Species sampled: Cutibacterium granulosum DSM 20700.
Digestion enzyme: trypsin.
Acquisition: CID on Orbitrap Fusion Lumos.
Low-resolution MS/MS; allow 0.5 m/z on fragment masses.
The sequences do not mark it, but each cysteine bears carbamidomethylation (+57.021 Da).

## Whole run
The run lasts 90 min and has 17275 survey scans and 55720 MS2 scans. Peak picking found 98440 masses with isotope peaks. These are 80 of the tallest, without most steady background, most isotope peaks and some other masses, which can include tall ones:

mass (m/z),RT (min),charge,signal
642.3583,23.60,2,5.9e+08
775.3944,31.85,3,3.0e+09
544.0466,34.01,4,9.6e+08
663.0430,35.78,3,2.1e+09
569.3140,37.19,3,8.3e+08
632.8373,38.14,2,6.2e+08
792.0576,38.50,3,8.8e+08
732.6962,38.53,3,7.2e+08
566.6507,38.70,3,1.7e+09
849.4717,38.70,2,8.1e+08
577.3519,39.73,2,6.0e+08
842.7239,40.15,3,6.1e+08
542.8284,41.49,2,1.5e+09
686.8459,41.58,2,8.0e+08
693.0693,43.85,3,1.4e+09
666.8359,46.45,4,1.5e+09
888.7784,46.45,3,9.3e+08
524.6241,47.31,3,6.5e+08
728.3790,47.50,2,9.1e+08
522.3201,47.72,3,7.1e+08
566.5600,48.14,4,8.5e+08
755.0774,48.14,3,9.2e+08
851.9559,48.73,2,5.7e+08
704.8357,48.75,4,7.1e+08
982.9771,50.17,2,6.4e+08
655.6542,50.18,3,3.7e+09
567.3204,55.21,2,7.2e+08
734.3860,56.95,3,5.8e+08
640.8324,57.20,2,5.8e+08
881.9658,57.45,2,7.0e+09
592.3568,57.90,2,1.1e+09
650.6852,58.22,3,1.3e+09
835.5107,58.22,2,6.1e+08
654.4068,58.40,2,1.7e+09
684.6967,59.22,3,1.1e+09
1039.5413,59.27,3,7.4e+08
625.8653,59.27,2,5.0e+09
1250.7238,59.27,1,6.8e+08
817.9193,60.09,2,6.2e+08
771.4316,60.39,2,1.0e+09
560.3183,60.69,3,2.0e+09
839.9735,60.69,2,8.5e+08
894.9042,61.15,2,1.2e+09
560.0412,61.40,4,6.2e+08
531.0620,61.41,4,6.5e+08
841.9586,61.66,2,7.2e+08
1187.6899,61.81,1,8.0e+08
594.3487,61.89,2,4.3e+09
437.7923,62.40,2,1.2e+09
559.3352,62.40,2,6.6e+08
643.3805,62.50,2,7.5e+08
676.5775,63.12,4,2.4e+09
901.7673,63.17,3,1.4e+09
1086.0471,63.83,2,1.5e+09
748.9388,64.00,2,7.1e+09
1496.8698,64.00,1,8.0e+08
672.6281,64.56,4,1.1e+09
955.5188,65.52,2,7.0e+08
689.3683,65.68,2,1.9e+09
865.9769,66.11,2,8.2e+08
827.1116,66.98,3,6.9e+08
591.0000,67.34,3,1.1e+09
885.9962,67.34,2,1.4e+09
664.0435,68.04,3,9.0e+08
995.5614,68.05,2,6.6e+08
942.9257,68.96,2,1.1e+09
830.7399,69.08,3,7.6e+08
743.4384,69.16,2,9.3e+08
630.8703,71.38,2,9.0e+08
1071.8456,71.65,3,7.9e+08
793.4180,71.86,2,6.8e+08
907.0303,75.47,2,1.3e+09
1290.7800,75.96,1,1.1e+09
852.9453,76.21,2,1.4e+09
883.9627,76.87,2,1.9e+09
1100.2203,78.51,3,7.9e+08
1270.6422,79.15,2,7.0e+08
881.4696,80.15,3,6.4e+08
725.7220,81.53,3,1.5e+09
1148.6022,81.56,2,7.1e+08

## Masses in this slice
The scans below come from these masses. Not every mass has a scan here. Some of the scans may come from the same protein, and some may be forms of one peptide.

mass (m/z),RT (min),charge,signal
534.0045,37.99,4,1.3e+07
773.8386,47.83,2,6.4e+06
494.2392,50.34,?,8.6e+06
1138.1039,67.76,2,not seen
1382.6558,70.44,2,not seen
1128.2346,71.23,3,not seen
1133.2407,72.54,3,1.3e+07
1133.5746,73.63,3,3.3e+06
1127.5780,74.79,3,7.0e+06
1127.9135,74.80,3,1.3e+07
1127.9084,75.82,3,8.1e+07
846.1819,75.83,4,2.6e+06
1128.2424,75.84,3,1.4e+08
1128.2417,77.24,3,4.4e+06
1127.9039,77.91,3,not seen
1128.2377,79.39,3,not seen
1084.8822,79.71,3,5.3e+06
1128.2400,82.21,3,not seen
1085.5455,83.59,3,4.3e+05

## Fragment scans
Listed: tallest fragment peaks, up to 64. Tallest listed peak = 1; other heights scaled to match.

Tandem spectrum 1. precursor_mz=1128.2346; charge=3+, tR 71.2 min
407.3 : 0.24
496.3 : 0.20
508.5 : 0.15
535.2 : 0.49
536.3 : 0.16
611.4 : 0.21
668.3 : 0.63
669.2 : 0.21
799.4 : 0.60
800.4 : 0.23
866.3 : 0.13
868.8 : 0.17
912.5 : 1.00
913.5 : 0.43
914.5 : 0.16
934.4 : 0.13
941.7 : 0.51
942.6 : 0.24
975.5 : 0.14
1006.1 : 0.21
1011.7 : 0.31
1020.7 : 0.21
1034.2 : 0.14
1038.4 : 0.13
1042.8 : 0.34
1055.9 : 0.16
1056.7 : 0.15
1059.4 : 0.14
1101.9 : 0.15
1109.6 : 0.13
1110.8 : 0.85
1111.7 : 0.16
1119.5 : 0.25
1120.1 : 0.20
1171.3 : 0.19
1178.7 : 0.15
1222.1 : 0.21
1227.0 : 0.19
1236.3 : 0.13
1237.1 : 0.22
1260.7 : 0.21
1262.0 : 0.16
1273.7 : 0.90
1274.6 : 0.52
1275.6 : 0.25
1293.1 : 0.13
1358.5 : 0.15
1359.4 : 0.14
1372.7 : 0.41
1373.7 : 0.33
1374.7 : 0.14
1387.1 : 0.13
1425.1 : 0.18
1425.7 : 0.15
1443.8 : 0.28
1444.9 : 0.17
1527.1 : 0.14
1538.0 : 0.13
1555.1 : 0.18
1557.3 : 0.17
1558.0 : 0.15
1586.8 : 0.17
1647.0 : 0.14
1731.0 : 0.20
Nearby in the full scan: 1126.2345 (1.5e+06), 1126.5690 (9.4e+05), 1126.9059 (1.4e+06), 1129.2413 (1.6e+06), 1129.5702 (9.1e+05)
Peptide call: KDAGYPPLVTPSSQIVGTQAVFN(+0.98)VLMGN(+0.98)GEYK (90%)
Peak assignments: y4 = 496.3, b5 = 535.2, b5 isotope = 536.3, y5 = 611.4, y6 = 668.3, y6 isotope = 669.2, y7 = 799.4, y7 isotope = 800.4, y8 = 912.5, y8 isotope = 913.5, b9 = 941.7, b9 isotope = 942.6, b20++ = 1006.1, y9 = 1011.7, b10 = 1042.8, b21++ = 1055.9, y10-NH3 = 1109.6, y22++ = 1171.3, b24++ = 1236.3, y11 = 1273.7, y11 isotope = 1274.6, b25++ = 1293.1, b26++ = 1358.5, y12 = 1372.7, y12 isotope = 1373.7, b27++ = 1387.1, y27++ = 1425.1, y13-H2O = 1425.7, y13 = 1443.8, y13 isotope = 1444.9

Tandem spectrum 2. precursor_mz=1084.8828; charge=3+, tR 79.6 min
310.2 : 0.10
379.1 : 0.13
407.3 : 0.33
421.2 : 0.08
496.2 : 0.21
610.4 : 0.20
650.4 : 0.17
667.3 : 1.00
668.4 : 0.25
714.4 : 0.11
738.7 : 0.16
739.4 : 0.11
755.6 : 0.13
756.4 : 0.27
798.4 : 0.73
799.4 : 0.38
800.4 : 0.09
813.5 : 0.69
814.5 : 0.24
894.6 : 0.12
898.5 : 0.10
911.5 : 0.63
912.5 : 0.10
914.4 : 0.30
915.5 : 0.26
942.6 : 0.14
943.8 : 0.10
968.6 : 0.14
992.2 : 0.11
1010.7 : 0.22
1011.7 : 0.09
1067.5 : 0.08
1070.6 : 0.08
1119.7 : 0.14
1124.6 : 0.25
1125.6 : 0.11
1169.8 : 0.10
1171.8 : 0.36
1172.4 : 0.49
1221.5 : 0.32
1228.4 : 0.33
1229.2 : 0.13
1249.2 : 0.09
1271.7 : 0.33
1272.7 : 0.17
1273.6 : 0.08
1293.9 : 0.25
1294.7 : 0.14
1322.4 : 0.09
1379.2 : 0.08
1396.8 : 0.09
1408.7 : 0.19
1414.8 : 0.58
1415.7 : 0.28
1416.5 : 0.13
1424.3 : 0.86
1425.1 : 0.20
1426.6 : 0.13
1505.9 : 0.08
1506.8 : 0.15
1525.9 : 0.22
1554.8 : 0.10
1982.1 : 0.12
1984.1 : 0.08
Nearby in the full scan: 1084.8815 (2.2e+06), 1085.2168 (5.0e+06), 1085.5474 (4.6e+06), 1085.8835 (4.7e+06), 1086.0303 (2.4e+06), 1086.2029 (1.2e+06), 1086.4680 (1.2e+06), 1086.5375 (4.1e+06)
Compared with scan 1, this peptide measures about 130.06 Da lighter. The peaks in common include scan 1's y4. Shifted by that mass, divided by the ion's charge: scan 1's b24++ to 1171.8 (b23++ here), b25++ to 1228.4 (b24++ here), b26++ to 1293.9 (b25++ here), b27++ to 1322.4 (b26++ here).
Peptide call: DAGYPPLVTPSSQIVGTQAVFNVLMGNGEYK (99%)
Peak assignments: y2 = 310.2, b4 = 407.3, y3-H2O = 421.2, y4 = 496.2, y5 = 610.4, y6-NH3 = 650.4, y6 = 667.3, y6 isotope = 668.4, b7 = 714.4, y7 = 798.4, y7 isotope = 799.4, b8 = 813.5, b8 isotope = 814.5, y8 = 911.5, y8 isotope = 912.5, b9 or y17++ = 914.4, y9 = 1010.7, a11 = 1070.6, y10 = 1124.6, y10 isotope = 1125.6, b23++ = 1171.8, b24++ = 1228.4, y11 = 1271.7, y11 isotope = 1272.7, b25++ = 1293.9, b26++ = 1322.4, b27++ = 1379.2, y27-H2O++ = 1414.8, b15 = 1525.9, b20 = 1982.1

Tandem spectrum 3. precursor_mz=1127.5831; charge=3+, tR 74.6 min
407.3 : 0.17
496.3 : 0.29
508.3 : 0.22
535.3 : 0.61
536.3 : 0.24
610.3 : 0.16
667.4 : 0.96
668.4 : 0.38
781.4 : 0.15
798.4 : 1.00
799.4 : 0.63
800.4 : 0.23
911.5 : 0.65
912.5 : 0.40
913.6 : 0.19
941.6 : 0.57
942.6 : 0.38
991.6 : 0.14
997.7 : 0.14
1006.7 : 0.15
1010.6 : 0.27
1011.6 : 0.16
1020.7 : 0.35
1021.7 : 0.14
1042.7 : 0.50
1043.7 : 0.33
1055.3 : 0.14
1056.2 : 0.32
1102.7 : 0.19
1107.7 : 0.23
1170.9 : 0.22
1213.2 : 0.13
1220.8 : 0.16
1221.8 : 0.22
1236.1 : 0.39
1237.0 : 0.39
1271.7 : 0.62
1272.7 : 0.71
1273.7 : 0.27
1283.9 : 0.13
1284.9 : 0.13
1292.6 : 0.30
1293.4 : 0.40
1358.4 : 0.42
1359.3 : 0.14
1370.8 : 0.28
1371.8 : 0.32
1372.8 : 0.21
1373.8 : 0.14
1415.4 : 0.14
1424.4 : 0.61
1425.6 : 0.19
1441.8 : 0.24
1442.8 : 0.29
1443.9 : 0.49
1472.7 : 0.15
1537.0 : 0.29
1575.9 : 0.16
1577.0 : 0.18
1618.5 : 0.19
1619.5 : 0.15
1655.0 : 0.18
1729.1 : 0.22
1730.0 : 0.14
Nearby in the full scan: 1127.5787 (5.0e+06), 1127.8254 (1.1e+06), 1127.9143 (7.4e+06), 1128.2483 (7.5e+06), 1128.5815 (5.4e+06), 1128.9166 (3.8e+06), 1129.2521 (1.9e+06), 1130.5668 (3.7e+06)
Compared with scan 1, the neutral mass is about 1.95 Da lighter. The peaks in common include that scan's b5, b9, b10, b24++, b25++ and y4.
Peptide call: KDAGYPPLVTPSSQIVGTQAVFNVLMGNGEYK (90%)
Peak assignments: y4 = 496.3, b5 = 535.3, b5 isotope = 536.3, y5 = 610.3, y6 = 667.4, y6 isotope = 668.4, y7-NH3 = 781.4, y7 = 798.4, y7 isotope = 799.4, y8 = 911.5, y8 isotope = 912.5, b9 = 941.6, b9 isotope = 942.6, y9 = 1010.6, y9 isotope = 1011.6, b10 = 1042.7, b10 isotope = 1043.7, y23++ = 1220.8, b24++ = 1236.1, y11 = 1271.7, b25++ = 1292.6, y12 = 1370.8, b14 or y13 = 1441.8

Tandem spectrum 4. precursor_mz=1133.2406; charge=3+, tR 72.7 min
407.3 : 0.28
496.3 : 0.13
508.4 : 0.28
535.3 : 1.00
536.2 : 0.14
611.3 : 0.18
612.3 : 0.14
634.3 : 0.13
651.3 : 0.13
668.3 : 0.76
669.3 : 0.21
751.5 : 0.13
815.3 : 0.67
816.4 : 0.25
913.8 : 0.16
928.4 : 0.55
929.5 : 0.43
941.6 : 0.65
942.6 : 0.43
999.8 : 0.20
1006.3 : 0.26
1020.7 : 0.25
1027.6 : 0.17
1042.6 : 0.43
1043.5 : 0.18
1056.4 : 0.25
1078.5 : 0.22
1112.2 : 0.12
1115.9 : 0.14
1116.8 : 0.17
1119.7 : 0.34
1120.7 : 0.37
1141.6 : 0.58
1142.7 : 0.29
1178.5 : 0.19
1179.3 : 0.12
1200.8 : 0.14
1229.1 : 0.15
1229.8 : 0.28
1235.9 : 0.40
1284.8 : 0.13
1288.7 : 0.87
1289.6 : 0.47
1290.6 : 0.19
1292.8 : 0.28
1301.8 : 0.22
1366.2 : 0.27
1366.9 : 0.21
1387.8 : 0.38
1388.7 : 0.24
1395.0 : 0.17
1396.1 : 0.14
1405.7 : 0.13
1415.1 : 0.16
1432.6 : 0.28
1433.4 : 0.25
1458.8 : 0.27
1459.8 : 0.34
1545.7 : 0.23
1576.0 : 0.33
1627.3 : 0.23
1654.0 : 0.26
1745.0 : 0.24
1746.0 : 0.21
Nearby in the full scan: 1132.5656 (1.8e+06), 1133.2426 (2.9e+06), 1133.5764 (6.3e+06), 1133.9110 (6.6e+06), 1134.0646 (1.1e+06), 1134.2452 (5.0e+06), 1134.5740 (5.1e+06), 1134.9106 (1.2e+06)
Compared with scan 1, the neutral mass is about 15.02 Da heavier. Recurring here: that scan's b5, b9, b10, b20++, b24++, y4, y5 and y6. Moved by the same mass, divided by the ion's charge: scan 1's b26++ to 1366.2, y11 to 1288.7, y12 to 1387.8, y13 to 1458.8, y22++ to 1178.5.
Peptide call: KDAGYPPLVTPSSQIVGTQAVFNVLM(+15.99)GN(+0.98)GEYK (85%)
Peak assignments: y4 = 496.3, b5 = 535.3, b5 isotope = 536.2, y5 = 611.3, y6-NH3 = 651.3, y6 = 668.3, y6 isotope = 669.3, y7 = 815.3, y7 isotope = 816.4, y8 = 928.4, b9 = 941.6, b9 isotope = 942.6, b20++ = 1006.3, y9 = 1027.6, b10 = 1042.6, b10 isotope = 1043.5, y10 = 1141.6, y10 isotope = 1142.7, y22++ = 1178.5, y23++ = 1229.1, b24++ = 1235.9, y11 = 1288.7, y11 isotope = 1289.6, b26++ = 1366.2, y12 = 1387.8, y12 isotope = 1388.7, y27++ = 1432.6, y13 = 1458.8, b16 = 1654.0, y16 = 1745.0, y16 isotope = 1746.0

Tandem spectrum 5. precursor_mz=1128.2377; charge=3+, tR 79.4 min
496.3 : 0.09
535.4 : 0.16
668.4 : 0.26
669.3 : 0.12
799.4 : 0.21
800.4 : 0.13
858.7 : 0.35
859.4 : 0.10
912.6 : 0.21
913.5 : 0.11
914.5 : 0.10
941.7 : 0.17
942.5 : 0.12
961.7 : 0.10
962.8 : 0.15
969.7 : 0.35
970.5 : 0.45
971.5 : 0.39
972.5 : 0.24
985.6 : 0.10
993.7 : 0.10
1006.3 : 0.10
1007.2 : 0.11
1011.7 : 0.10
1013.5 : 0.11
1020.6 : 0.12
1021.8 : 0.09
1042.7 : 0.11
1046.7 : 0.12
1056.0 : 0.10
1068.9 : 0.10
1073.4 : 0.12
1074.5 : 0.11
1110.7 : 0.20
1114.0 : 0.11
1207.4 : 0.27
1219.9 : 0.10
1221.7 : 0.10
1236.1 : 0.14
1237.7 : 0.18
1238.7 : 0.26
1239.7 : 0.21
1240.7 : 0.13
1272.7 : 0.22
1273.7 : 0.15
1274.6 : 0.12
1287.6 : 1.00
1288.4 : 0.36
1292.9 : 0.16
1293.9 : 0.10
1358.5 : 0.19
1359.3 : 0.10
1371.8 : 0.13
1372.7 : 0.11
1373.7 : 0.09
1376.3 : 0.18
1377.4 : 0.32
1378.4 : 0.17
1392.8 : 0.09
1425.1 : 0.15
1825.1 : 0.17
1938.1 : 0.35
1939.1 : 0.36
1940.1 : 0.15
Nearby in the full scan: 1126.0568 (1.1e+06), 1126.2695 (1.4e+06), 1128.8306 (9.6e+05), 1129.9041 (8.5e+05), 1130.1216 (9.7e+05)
The same precursor as scan 1, but 8 min later. Shared peaks include that scan's b25++, b26++, y4, y6, y7, y8, y9 and y27++.
Peptide call: KDAGYPPLVTPSSQIVGTQAVFN(+0.98)VLMGN(+0.98)GEYK (65%) or KDAGYPPLVTPSSQIVGTQ(+0.98)AVFNVLMGN(+0.98)GEYK (10%) or KDAGYPPLVTPSSQ(+0.98)IVGTQAVFNVLMGN(+0.98)GEYK (10%)
The site of the modification is ambiguous.
Peak assignments (best match): y4 = 496.3, b5 = 535.4, y6 = 668.4, y6 isotope = 669.3, y7 = 799.4, y7 isotope = 800.4, y8 = 912.6, y8 isotope = 913.5, b9 = 941.7, b9 isotope = 942.5, b19-H2O++ = 961.7, b19++ = 970.5, b20++ = 1006.3, y9 = 1011.7, b10 = 1042.7, b21-H2O++ = 1046.7, b21++ = 1056.0, y23++ = 1221.7, b24++ = 1236.1, b25++ = 1292.9, b26++ = 1358.5, y26++ = 1376.3, y27++ = 1425.1

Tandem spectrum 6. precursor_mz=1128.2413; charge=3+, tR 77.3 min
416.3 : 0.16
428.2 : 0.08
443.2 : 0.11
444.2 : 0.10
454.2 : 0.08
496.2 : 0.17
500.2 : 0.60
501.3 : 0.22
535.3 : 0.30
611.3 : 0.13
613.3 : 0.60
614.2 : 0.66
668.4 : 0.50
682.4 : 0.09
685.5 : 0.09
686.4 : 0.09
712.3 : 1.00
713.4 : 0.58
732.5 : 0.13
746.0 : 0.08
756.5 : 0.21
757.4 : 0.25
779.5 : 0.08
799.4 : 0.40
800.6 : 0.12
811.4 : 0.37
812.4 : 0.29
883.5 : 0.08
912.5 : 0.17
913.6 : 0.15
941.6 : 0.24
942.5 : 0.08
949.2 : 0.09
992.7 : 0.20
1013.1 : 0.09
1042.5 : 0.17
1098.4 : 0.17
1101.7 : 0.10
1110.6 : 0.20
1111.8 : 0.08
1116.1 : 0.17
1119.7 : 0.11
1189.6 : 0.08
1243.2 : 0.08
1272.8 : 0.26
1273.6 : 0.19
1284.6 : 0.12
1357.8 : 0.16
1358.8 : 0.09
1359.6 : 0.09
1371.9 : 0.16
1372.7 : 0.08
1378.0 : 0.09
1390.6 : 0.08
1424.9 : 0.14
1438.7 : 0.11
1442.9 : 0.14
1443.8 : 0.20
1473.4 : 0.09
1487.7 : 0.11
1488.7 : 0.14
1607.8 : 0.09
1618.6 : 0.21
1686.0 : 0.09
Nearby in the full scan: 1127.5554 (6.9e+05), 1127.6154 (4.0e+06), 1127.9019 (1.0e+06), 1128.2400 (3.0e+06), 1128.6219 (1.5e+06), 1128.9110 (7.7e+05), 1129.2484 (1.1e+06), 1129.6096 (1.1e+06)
Peptide call: KDAGYPPLVTPSSQIVGTQAVFNVLMGN(+0.98)GEYK as its M+1 isotope (85%)
Peak assignments: y4 = 496.2, b5 = 535.3, y5 = 611.3, b12++ or b6-H2O = 614.2, y6 = 668.4, b7-NH3 or b14-H2O++ = 712.3, y7 = 799.4, y7 isotope = 800.6, y8 = 912.5, b9 = 941.6, b9 isotope = 942.5, b10 = 1042.5, y11 = 1272.8, y11 isotope = 1273.6, b26++ = 1357.8, y13 = 1442.9, b28++ = 1443.8, b31++ or y31-H2O++ = 1618.6

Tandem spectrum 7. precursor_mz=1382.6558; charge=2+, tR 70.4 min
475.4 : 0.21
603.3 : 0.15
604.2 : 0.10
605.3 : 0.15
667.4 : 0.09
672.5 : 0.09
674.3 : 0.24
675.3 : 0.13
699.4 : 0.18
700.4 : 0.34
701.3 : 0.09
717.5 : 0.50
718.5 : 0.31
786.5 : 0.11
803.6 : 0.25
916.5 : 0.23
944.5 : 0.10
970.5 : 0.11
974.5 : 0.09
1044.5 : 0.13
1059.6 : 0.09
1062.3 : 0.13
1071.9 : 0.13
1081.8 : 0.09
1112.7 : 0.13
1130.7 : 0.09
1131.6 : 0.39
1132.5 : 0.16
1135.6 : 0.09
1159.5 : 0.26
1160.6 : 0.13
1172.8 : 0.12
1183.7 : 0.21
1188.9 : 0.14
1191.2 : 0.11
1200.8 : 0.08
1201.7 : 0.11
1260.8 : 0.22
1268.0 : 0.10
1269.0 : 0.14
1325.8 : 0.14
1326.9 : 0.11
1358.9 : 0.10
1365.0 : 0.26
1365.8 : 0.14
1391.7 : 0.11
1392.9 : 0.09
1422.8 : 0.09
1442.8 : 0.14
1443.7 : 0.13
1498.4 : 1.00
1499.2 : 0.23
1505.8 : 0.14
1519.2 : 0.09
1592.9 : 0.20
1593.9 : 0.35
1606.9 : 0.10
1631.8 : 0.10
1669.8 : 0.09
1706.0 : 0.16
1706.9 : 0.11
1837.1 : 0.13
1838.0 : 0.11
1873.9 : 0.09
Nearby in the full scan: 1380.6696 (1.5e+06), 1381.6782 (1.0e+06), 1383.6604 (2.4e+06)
Peptide call: IFQSQIPGGMLSNMESQLEAQGAGDR (99%)
Peak assignments: y5 = 475.4, y6 = 603.3, y7 = 674.3, y7 isotope = 675.3, b6-H2O = 699.4, b6-NH3 = 700.4, b6-NH3 isotope = 701.3, b6 = 717.5, b6 isotope = 718.5, a7 or y8-NH3 = 786.5, y8 = 803.6, y9 = 916.5, y10 = 1044.5, b10 = 1059.6, y11 = 1131.6, y11 isotope = 1132.5, b11 = 1172.8, y23++ = 1188.9, y12 = 1260.8, y13 = 1391.7, y13 isotope = 1392.9, y14 = 1505.8, y15 = 1592.9, y16 = 1706.0, y16 isotope = 1706.9, y17 = 1837.1, y17 isotope = 1838.0

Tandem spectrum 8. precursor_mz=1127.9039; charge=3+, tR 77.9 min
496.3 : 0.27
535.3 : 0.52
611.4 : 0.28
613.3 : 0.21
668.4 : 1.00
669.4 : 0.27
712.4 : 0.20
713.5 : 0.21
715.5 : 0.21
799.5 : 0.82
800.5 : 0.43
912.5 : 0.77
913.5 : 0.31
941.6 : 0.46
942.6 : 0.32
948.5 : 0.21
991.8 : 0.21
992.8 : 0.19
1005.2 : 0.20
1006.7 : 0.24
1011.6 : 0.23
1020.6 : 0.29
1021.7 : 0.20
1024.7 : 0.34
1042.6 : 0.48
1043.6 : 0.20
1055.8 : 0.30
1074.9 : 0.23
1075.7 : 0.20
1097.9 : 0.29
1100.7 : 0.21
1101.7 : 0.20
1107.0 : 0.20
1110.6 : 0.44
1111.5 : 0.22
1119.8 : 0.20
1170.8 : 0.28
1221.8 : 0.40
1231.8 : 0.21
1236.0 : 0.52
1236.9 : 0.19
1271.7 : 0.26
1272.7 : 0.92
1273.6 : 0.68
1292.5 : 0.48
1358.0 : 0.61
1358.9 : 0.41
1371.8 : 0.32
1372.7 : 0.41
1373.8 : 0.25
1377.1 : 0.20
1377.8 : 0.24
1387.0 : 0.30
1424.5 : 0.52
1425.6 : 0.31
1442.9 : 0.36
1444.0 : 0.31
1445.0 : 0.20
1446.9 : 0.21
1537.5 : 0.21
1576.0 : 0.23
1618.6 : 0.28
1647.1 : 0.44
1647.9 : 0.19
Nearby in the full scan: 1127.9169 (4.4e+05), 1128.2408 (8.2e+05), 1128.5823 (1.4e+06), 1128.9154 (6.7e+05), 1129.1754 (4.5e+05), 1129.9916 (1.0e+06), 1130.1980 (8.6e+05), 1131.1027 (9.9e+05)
Compared with scan 1, this peptide measures about 0.99 Da lighter. The peaks in common include scan 1's b24++, b26++, y4, y5, y6, y7, y8 and y9.
Peptide call: KDAGYPPLVTPSSQIVGTQAVFNVLMGN(+0.98)GEYK (85%)
Peak assignments: y4 = 496.3, b5 = 535.3, y5 = 611.4, y6 = 668.4, y6 isotope = 669.4, b7-NH3 = 712.4, y7 = 799.5, y7 isotope = 800.5, y8 = 912.5, y8 isotope = 913.5, b9 = 941.6, b9 isotope = 942.6, y9 = 1011.6, b10 = 1042.6, b10 isotope = 1043.6, b21++ = 1055.8, y22++ = 1170.8, b24++ = 1236.0, y11 = 1272.7, y11 isotope = 1273.6, b25++ = 1292.5, b26++ = 1358.0, y12 = 1371.8, y27++ = 1424.5, y13 = 1442.9, b31++ or y31-H2O++ = 1618.6

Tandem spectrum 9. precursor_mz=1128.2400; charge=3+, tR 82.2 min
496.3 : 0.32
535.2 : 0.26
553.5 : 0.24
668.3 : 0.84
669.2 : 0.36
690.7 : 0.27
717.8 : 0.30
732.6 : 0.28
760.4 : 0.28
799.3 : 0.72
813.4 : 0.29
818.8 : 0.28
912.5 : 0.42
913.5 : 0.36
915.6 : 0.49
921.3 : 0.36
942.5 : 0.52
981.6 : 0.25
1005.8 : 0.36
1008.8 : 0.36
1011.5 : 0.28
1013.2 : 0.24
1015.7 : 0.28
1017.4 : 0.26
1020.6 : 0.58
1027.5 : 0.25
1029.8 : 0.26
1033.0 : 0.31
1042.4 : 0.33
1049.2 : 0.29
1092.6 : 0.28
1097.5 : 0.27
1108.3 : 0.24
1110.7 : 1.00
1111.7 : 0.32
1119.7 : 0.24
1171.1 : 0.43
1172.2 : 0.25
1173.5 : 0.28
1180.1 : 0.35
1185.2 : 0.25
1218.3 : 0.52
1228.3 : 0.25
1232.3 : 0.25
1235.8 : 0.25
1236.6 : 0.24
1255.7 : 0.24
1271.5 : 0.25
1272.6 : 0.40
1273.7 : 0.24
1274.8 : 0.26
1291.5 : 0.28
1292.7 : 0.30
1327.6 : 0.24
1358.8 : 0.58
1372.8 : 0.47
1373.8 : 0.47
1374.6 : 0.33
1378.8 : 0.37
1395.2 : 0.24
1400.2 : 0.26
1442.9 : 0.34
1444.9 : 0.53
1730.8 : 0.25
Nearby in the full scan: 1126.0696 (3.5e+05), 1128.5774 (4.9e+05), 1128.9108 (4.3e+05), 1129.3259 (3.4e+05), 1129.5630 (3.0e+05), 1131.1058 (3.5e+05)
Peptide call: KDAGYPPLVTPSSQIVGTQAVFN(+0.98)VLMGN(+0.98)GEYK (40%) or KDAGYPPLVTPSSQIVGTQAVFNVLMGN(+0.98)GEYK as its M+1 isotope (20%) or KDAGYPPLVTPSSQIVGTQ(+0.98)AVFNVLMGN(+0.98)GEYK (10%) or KDAGYPPLVTPSSQ(+0.98)IVGTQAVFNVLMGN(+0.98)GEYK (10%)
Peak assignments (best match): y4 = 496.3, b5 = 535.2, y6 = 668.3, y6 isotope = 669.2, y7 = 799.3, y8 = 912.5, b20++ = 1005.8, y9 = 1011.5, b10 = 1042.4, y22++ = 1171.1, y24++ = 1271.5, b25++ = 1292.7, y25++ = 1327.6, y12 = 1372.8, y12 isotope = 1373.8

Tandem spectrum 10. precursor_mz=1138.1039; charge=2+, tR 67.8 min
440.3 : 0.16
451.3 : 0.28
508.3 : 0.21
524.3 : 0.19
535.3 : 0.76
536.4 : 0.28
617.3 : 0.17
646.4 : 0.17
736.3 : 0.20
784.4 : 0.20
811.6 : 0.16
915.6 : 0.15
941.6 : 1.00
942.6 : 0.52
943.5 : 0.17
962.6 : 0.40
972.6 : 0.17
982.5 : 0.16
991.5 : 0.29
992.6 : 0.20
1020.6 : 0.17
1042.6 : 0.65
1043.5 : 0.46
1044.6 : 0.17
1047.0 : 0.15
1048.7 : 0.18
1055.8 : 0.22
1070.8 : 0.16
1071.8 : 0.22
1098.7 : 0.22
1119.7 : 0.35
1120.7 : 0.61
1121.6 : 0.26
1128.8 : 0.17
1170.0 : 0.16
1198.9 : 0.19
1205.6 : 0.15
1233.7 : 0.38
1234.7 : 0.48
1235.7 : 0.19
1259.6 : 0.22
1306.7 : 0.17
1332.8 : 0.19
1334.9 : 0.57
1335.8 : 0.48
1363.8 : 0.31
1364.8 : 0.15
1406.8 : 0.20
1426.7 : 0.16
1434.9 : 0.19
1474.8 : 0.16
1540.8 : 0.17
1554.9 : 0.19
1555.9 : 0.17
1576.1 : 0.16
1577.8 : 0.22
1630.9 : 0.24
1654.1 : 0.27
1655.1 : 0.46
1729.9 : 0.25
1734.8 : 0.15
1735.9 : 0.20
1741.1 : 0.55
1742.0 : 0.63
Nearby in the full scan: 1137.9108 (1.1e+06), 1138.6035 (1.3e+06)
Compared with scan 3, the neutral mass is about 1105.53 Da lighter. Shared peaks include scan 3's b5, b9 and b10.
Peptide call: KDAGYPPLVTPSSQIVGTQAVF (90%)
Peak assignments: b5 = 535.3, b5 isotope = 536.4, b9 = 941.6, b9 isotope = 942.6, y9 = 962.6, b10 = 1042.6, b10 isotope = 1043.5, b21++ = 1055.8, y12 = 1233.7, y13 = 1334.9, y13 isotope = 1335.8, b15 = 1554.9, b15 isotope = 1555.9, b16 = 1654.1, y17 = 1741.1, y17 isotope = 1742.0

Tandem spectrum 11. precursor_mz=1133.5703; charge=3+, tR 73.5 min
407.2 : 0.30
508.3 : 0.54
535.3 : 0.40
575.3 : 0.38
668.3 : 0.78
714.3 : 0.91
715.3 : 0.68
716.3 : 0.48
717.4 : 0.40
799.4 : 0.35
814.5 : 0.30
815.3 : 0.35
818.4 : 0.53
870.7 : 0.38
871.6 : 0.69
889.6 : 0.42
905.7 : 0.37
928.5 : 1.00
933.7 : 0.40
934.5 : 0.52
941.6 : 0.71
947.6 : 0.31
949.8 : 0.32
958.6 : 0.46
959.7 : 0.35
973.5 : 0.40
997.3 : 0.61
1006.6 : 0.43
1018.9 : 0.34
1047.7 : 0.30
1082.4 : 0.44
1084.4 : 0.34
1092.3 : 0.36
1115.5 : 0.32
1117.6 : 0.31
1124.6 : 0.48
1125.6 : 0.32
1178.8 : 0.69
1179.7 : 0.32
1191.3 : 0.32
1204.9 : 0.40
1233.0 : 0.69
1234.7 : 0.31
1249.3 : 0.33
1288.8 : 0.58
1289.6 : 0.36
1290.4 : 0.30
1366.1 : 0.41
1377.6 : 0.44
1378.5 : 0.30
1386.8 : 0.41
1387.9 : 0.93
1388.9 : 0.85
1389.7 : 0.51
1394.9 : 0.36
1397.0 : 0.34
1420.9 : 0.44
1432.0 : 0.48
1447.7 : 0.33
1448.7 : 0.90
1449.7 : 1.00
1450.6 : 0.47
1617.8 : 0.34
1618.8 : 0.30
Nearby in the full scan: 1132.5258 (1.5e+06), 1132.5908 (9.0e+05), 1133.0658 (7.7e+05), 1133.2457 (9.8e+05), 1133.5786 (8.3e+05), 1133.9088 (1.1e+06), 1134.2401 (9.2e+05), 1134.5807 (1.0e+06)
Peptide call: KDAGYPPLVTPSSQIVGTQAVFN(+0.98)VLM(+15.99)GN(+0.98)GEYK (35%) or KDAGYPPLVTPSSQ(+0.98)IVGTQAVFNVLM(+15.99)GN(+0.98)GEYK (20%) or KDAGYPPLVTPSSQIVGTQ(+0.98)AVFNVLM(+15.99)GN(+0.98)GEYK (20%) or KDAGYPPLVTPSSQIVGTQAVFNVLM(+15.99)GN(+0.98)GEYK as its M+1 isotope (5%)
Peak assignments (best match): b5 = 535.3, y6 = 668.3, a8 = 814.5, y7 = 815.3, y8 = 928.5, b9 = 941.6, b27++ = 1394.9

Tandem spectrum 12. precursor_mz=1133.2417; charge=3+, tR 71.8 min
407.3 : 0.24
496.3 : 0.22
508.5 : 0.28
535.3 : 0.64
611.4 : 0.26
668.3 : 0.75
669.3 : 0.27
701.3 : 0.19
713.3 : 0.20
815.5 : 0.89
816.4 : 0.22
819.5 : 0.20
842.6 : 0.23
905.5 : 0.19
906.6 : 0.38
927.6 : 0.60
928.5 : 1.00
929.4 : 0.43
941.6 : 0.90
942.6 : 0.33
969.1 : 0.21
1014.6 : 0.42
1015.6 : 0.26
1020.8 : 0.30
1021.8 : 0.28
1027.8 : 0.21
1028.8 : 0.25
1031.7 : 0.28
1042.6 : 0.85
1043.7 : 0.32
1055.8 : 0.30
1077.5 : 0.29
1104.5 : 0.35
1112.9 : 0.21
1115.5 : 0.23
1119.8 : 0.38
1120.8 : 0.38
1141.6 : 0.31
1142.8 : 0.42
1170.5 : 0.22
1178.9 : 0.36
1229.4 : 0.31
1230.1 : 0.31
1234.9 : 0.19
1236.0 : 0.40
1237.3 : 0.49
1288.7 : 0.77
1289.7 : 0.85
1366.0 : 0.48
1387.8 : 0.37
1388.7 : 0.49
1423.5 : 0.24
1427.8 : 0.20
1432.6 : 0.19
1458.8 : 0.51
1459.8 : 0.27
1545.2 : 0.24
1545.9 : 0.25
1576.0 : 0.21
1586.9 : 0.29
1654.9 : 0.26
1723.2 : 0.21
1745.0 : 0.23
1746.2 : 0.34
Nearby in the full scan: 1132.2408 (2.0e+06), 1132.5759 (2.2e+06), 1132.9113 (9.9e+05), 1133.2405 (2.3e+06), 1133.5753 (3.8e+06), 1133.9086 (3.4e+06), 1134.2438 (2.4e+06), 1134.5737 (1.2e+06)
The same precursor as scan 4. Shared peaks include scan 4's y10, y11, y12, y13, y16, y22++, y23++ and y27++.
Peptide call: KDAGYPPLVTPSSQIVGTQAVFNVLM(+15.99)GN(+0.98)GEYK (95%)
Peak assignments: y4 = 496.3, b5 = 535.3, y5 = 611.4, y6 = 668.3, y6 isotope = 669.3, y7 = 815.5, y7 isotope = 816.4, b8 = 842.6, b18++ = 906.6, y8 = 928.5, y8 isotope = 929.4, b9 = 941.6, b9 isotope = 942.6, b10 = 1042.6, b10 isotope = 1043.7, b21++ = 1055.8, y10 = 1141.6, y22++ = 1178.9, y23++ = 1229.4, b24++ = 1236.0, y11 = 1288.7, b26++ = 1366.0, y12 = 1387.8, y27-H2O++ = 1423.5, y27++ = 1432.6, y13 = 1458.8, y13 isotope = 1459.8, b30++ = 1545.2, y14 = 1586.9, y16 = 1745.0

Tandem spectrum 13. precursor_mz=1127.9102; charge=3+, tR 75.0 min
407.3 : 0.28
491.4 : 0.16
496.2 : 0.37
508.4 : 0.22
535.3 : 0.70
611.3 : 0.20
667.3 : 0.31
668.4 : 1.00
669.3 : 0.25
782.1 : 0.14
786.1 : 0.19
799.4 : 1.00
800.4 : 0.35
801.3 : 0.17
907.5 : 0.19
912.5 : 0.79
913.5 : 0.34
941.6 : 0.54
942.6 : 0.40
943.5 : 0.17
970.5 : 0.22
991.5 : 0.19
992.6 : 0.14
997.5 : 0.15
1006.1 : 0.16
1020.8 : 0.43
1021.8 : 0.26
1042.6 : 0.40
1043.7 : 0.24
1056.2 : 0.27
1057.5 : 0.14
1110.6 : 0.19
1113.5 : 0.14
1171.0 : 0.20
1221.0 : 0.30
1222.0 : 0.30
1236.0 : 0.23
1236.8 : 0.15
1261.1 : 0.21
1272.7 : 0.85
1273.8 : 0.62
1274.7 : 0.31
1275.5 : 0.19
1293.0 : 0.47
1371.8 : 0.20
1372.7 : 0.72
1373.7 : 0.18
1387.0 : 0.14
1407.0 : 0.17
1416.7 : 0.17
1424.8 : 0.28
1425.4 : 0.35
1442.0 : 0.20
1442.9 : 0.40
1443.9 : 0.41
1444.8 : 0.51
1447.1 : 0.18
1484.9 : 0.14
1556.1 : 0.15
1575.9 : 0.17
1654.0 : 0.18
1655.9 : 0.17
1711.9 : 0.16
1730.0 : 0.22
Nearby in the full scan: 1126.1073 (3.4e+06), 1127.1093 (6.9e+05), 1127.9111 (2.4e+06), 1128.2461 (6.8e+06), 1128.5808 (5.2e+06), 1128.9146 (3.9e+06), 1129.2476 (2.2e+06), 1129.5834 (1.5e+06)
Same precursor as scan 8, but 3 min earlier. Shared peaks include that scan's y5, y6, y7, y8, y11, y12, y13 and y22++.
Peptide call: KDAGYPPLVTPSSQIVGTQAVFNVLMGN(+0.98)GEYK (85%)
Peak assignments: y4 = 496.2, b5 = 535.3, y5 = 611.3, y6 = 668.4, y6 isotope = 669.3, y14++ = 786.1, y7 = 799.4, y7 isotope = 800.4, y8 = 912.5, y8 isotope = 913.5, b9 = 941.6, b9 isotope = 942.6, b19++ = 970.5, b20++ = 1006.1, b10 = 1042.6, b10 isotope = 1043.7, y22++ = 1171.0, y23++ = 1221.0, b24++ = 1236.0, y11 = 1272.7, y11 isotope = 1273.8, y12 = 1371.8, y13 = 1442.9, b28++ = 1443.9, b16 = 1654.0, y16-NH3 = 1711.9

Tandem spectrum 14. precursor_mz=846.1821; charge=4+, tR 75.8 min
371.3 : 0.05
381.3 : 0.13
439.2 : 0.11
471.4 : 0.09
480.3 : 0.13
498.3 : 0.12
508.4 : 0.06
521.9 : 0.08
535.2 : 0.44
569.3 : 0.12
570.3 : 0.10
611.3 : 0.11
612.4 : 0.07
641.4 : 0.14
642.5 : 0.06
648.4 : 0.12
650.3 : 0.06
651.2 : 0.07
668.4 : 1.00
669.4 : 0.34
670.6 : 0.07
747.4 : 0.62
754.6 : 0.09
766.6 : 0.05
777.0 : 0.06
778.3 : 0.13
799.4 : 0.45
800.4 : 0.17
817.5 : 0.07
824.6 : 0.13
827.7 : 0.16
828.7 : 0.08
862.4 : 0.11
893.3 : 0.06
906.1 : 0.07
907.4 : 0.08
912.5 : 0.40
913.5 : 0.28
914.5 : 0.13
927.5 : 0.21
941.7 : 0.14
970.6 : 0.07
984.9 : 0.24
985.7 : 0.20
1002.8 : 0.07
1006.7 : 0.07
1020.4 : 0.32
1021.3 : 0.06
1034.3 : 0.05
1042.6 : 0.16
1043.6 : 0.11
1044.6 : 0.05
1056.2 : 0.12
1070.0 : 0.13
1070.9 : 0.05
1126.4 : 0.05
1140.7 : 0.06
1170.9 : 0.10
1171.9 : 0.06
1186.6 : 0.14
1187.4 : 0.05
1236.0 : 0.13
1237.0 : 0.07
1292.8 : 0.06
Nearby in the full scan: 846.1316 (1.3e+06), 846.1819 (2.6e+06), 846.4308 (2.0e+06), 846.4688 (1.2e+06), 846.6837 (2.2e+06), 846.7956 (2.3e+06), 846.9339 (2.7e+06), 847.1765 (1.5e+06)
The same neutral mass as scan 8, at another charge, but 2 min earlier. Recurring here: that scan's b9, b10, b24++, y5, y6, y7, y8 and y22++.
Peptide call: KDAGYPPLVTPSSQIVGTQAVFNVLMGN(+0.98)GEYK (85%)
Peak assignments: y3 = 439.2, b9++ = 471.4, b10++ = 521.9, b5 = 535.2, y5 = 611.3, y6-H2O = 650.3, y6-NH3 = 651.2, y6 = 668.4, y6 isotope = 669.4, b15++ = 778.3, y7 = 799.4, y7 isotope = 800.4, b16++ = 827.7, y8 = 912.5, y8 isotope = 913.5, b9 = 941.7, b19++ = 970.6, b10 = 1042.6, b10 isotope = 1043.6, y22++ = 1170.9, b23++ = 1186.6, b24++ = 1236.0

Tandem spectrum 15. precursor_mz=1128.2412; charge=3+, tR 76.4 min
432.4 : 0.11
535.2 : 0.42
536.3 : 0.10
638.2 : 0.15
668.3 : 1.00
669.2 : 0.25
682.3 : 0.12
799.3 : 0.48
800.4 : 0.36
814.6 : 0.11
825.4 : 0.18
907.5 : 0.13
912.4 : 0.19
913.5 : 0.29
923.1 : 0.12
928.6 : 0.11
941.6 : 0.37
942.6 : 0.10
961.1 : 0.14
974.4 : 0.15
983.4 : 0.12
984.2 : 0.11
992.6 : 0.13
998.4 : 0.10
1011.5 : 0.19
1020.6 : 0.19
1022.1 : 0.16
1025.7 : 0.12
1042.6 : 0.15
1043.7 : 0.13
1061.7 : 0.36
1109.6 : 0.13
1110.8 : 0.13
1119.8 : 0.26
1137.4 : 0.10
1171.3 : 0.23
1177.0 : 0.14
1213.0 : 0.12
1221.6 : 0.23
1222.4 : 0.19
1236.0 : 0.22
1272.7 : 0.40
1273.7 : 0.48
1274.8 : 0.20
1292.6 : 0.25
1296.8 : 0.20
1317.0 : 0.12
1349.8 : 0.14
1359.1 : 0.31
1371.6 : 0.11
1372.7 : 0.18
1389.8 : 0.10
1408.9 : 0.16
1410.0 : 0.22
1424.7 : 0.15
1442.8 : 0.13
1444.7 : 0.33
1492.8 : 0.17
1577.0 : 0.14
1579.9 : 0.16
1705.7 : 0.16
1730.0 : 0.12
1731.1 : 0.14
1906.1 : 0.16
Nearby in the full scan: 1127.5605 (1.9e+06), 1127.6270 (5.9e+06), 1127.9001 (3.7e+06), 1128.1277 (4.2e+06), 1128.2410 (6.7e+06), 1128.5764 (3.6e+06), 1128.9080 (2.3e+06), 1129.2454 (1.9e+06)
Same precursor as scan 1, but 5 min later. A modification may sit on another residue here, which would move the fragments between the two sites. Recurring here: that scan's b9, b10, b25++, y6, y7, y8, y9 and y22++.
Peptide call: KDAGYPPLVTPSSQIVGTQ(+0.98)AVFNVLMGN(+0.98)GEYK (50%) or KDAGYPPLVTPSSQIVGTQAVFN(+0.98)VLMGN(+0.98)GEYK (20%) or KDAGYPPLVTPSSQ(+0.98)IVGTQAVFNVLMGN(+0.98)GEYK (10%)
The site of the modification is ambiguous.
Peak assignments (best match): b5 = 535.2, b5 isotope = 536.3, y6 = 668.3, y6 isotope = 669.2, y7 = 799.3, b8-NH3 = 825.4, y8 = 912.4, a9 = 913.5, b9 = 941.6, b9 isotope = 942.6, y9 = 1011.5, b10 = 1042.6, y22++ = 1171.3, y23++ = 1221.6, y11 = 1272.7, b25++ = 1292.6, y12 = 1371.6, y13 = 1442.8

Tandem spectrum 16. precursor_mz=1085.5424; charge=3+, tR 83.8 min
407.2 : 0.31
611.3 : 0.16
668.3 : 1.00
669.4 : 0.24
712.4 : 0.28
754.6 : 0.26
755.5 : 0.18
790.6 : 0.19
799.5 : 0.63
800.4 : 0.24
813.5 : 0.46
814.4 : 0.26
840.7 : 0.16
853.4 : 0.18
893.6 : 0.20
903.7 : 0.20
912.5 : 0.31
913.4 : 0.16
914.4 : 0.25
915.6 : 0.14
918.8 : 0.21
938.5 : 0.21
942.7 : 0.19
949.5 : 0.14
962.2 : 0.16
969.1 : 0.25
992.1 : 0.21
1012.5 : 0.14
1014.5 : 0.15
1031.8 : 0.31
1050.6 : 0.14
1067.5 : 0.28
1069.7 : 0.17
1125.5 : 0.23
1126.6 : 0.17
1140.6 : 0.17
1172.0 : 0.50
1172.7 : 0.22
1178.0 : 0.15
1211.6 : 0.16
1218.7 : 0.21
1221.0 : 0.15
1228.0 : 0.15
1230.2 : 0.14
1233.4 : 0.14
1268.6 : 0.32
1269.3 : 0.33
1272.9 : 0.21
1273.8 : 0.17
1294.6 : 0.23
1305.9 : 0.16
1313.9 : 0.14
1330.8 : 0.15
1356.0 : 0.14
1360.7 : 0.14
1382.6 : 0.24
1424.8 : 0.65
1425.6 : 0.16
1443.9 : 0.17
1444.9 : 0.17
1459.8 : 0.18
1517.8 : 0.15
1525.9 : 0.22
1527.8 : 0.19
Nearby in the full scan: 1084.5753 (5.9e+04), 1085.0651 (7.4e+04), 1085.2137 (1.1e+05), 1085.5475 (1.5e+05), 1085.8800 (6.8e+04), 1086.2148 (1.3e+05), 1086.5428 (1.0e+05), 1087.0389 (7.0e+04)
Peptide call: DAGYPPLVTPSSQIVGTQAVFNVLMGN(+0.98)GEYK as its M+1 isotope (50%) or DAGYPPLVTPSSQIVGTQ(+0.98)AVFNVLMGN(+0.98)GEYK (20%) or DAGYPPLVTPSSQIVGTQAVFN(+0.98)VLMGN(+0.98)GEYK (5%)
Peak assignments (best match): b4 = 407.2, y5 = 611.3, y6 = 668.3, y6 isotope = 669.4, b15-H2O++ = 754.6, y7 = 799.5, y7 isotope = 800.4, b8 = 813.5, b8 isotope = 814.4, y8 = 912.5, y8 isotope = 913.4, y17++ or b9 = 914.4, y20-H2O++ = 1069.7, y10 = 1125.5, y10 isotope = 1126.6, b23++ = 1172.0, y23++ = 1221.0, b15 = 1525.9

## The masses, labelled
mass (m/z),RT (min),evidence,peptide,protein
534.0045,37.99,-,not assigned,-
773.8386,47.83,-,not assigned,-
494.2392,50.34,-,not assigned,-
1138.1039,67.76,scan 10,KDAGYPPLVTPSSQIVGTQAVF,Oxaloacetate decarboxylase (U1FCV3)
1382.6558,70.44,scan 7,IFQSQIPGGMLSNMESQLEAQGAGDR,Oxaloacetate decarboxylase (U1FCV3)
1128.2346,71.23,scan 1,KDAGYPPLVTPSSQIVGTQAVFN(+0.98)VLMGN(+0.98)GEYK,Oxaloacetate decarboxylase (U1FCV3)
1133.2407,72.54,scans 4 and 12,KDAGYPPLVTPSSQIVGTQAVFNVLM(+15.99)GN(+0.98)GEYK,Oxaloacetate decarboxylase (U1FCV3)
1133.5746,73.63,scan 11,KDAGYPPLVTPSSQIVGTQAVFN(+0.98)VLM(+15.99)GN(+0.98)GEYK (modification uncertain),Oxaloacetate decarboxylase (U1FCV3)
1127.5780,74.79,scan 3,KDAGYPPLVTPSSQIVGTQAVFNVLMGNGEYK,Oxaloacetate decarboxylase (U1FCV3)
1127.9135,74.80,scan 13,KDAGYPPLVTPSSQIVGTQAVFNVLMGN(+0.98)GEYK,Oxaloacetate decarboxylase (U1FCV3)
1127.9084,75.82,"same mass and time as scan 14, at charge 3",KDAGYPPLVTPSSQIVGTQAVFNVLMGN(+0.98)GEYK,Oxaloacetate decarboxylase (U1FCV3)
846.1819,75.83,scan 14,KDAGYPPLVTPSSQIVGTQAVFNVLMGN(+0.98)GEYK,Oxaloacetate decarboxylase (U1FCV3)
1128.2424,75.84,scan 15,KDAGYPPLVTPSSQIVGTQ(+0.98)AVFNVLMGN(+0.98)GEYK (site uncertain),Oxaloacetate decarboxylase (U1FCV3)
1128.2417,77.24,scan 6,KDAGYPPLVTPSSQIVGTQAVFNVLMGN(+0.98)GEYK as its M+1 isotope,Oxaloacetate decarboxylase (U1FCV3)
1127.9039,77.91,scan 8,KDAGYPPLVTPSSQIVGTQAVFNVLMGN(+0.98)GEYK,Oxaloacetate decarboxylase (U1FCV3)
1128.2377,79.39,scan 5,KDAGYPPLVTPSSQIVGTQAVFN(+0.98)VLMGN(+0.98)GEYK (site uncertain),Oxaloacetate decarboxylase (U1FCV3)
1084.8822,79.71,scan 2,DAGYPPLVTPSSQIVGTQAVFNVLMGNGEYK,Oxaloacetate decarboxylase (U1FCV3)
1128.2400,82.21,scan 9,KDAGYPPLVTPSSQIVGTQAVFN(+0.98)VLMGN(+0.98)GEYK (only a guess),"Oxaloacetate decarboxylase (U1FCV3), if the peptide is right"
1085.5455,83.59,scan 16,DAGYPPLVTPSSQIVGTQAVFNVLMGN(+0.98)GEYK as its M+1 isotope (uncertain),"Oxaloacetate decarboxylase (U1FCV3), if the peptide is right"

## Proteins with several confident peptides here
- Scans 1, 2, 3, 4, 5, 6, 7, 8, 10, 11, 12, 13, 14 and 15: 4 peptides of Oxaloacetate decarboxylase (H641_04583, U1FCV3). These scans cover residues 293-318 and 331-362 of its 497 residues. Scans 9 and 16 may belong here too.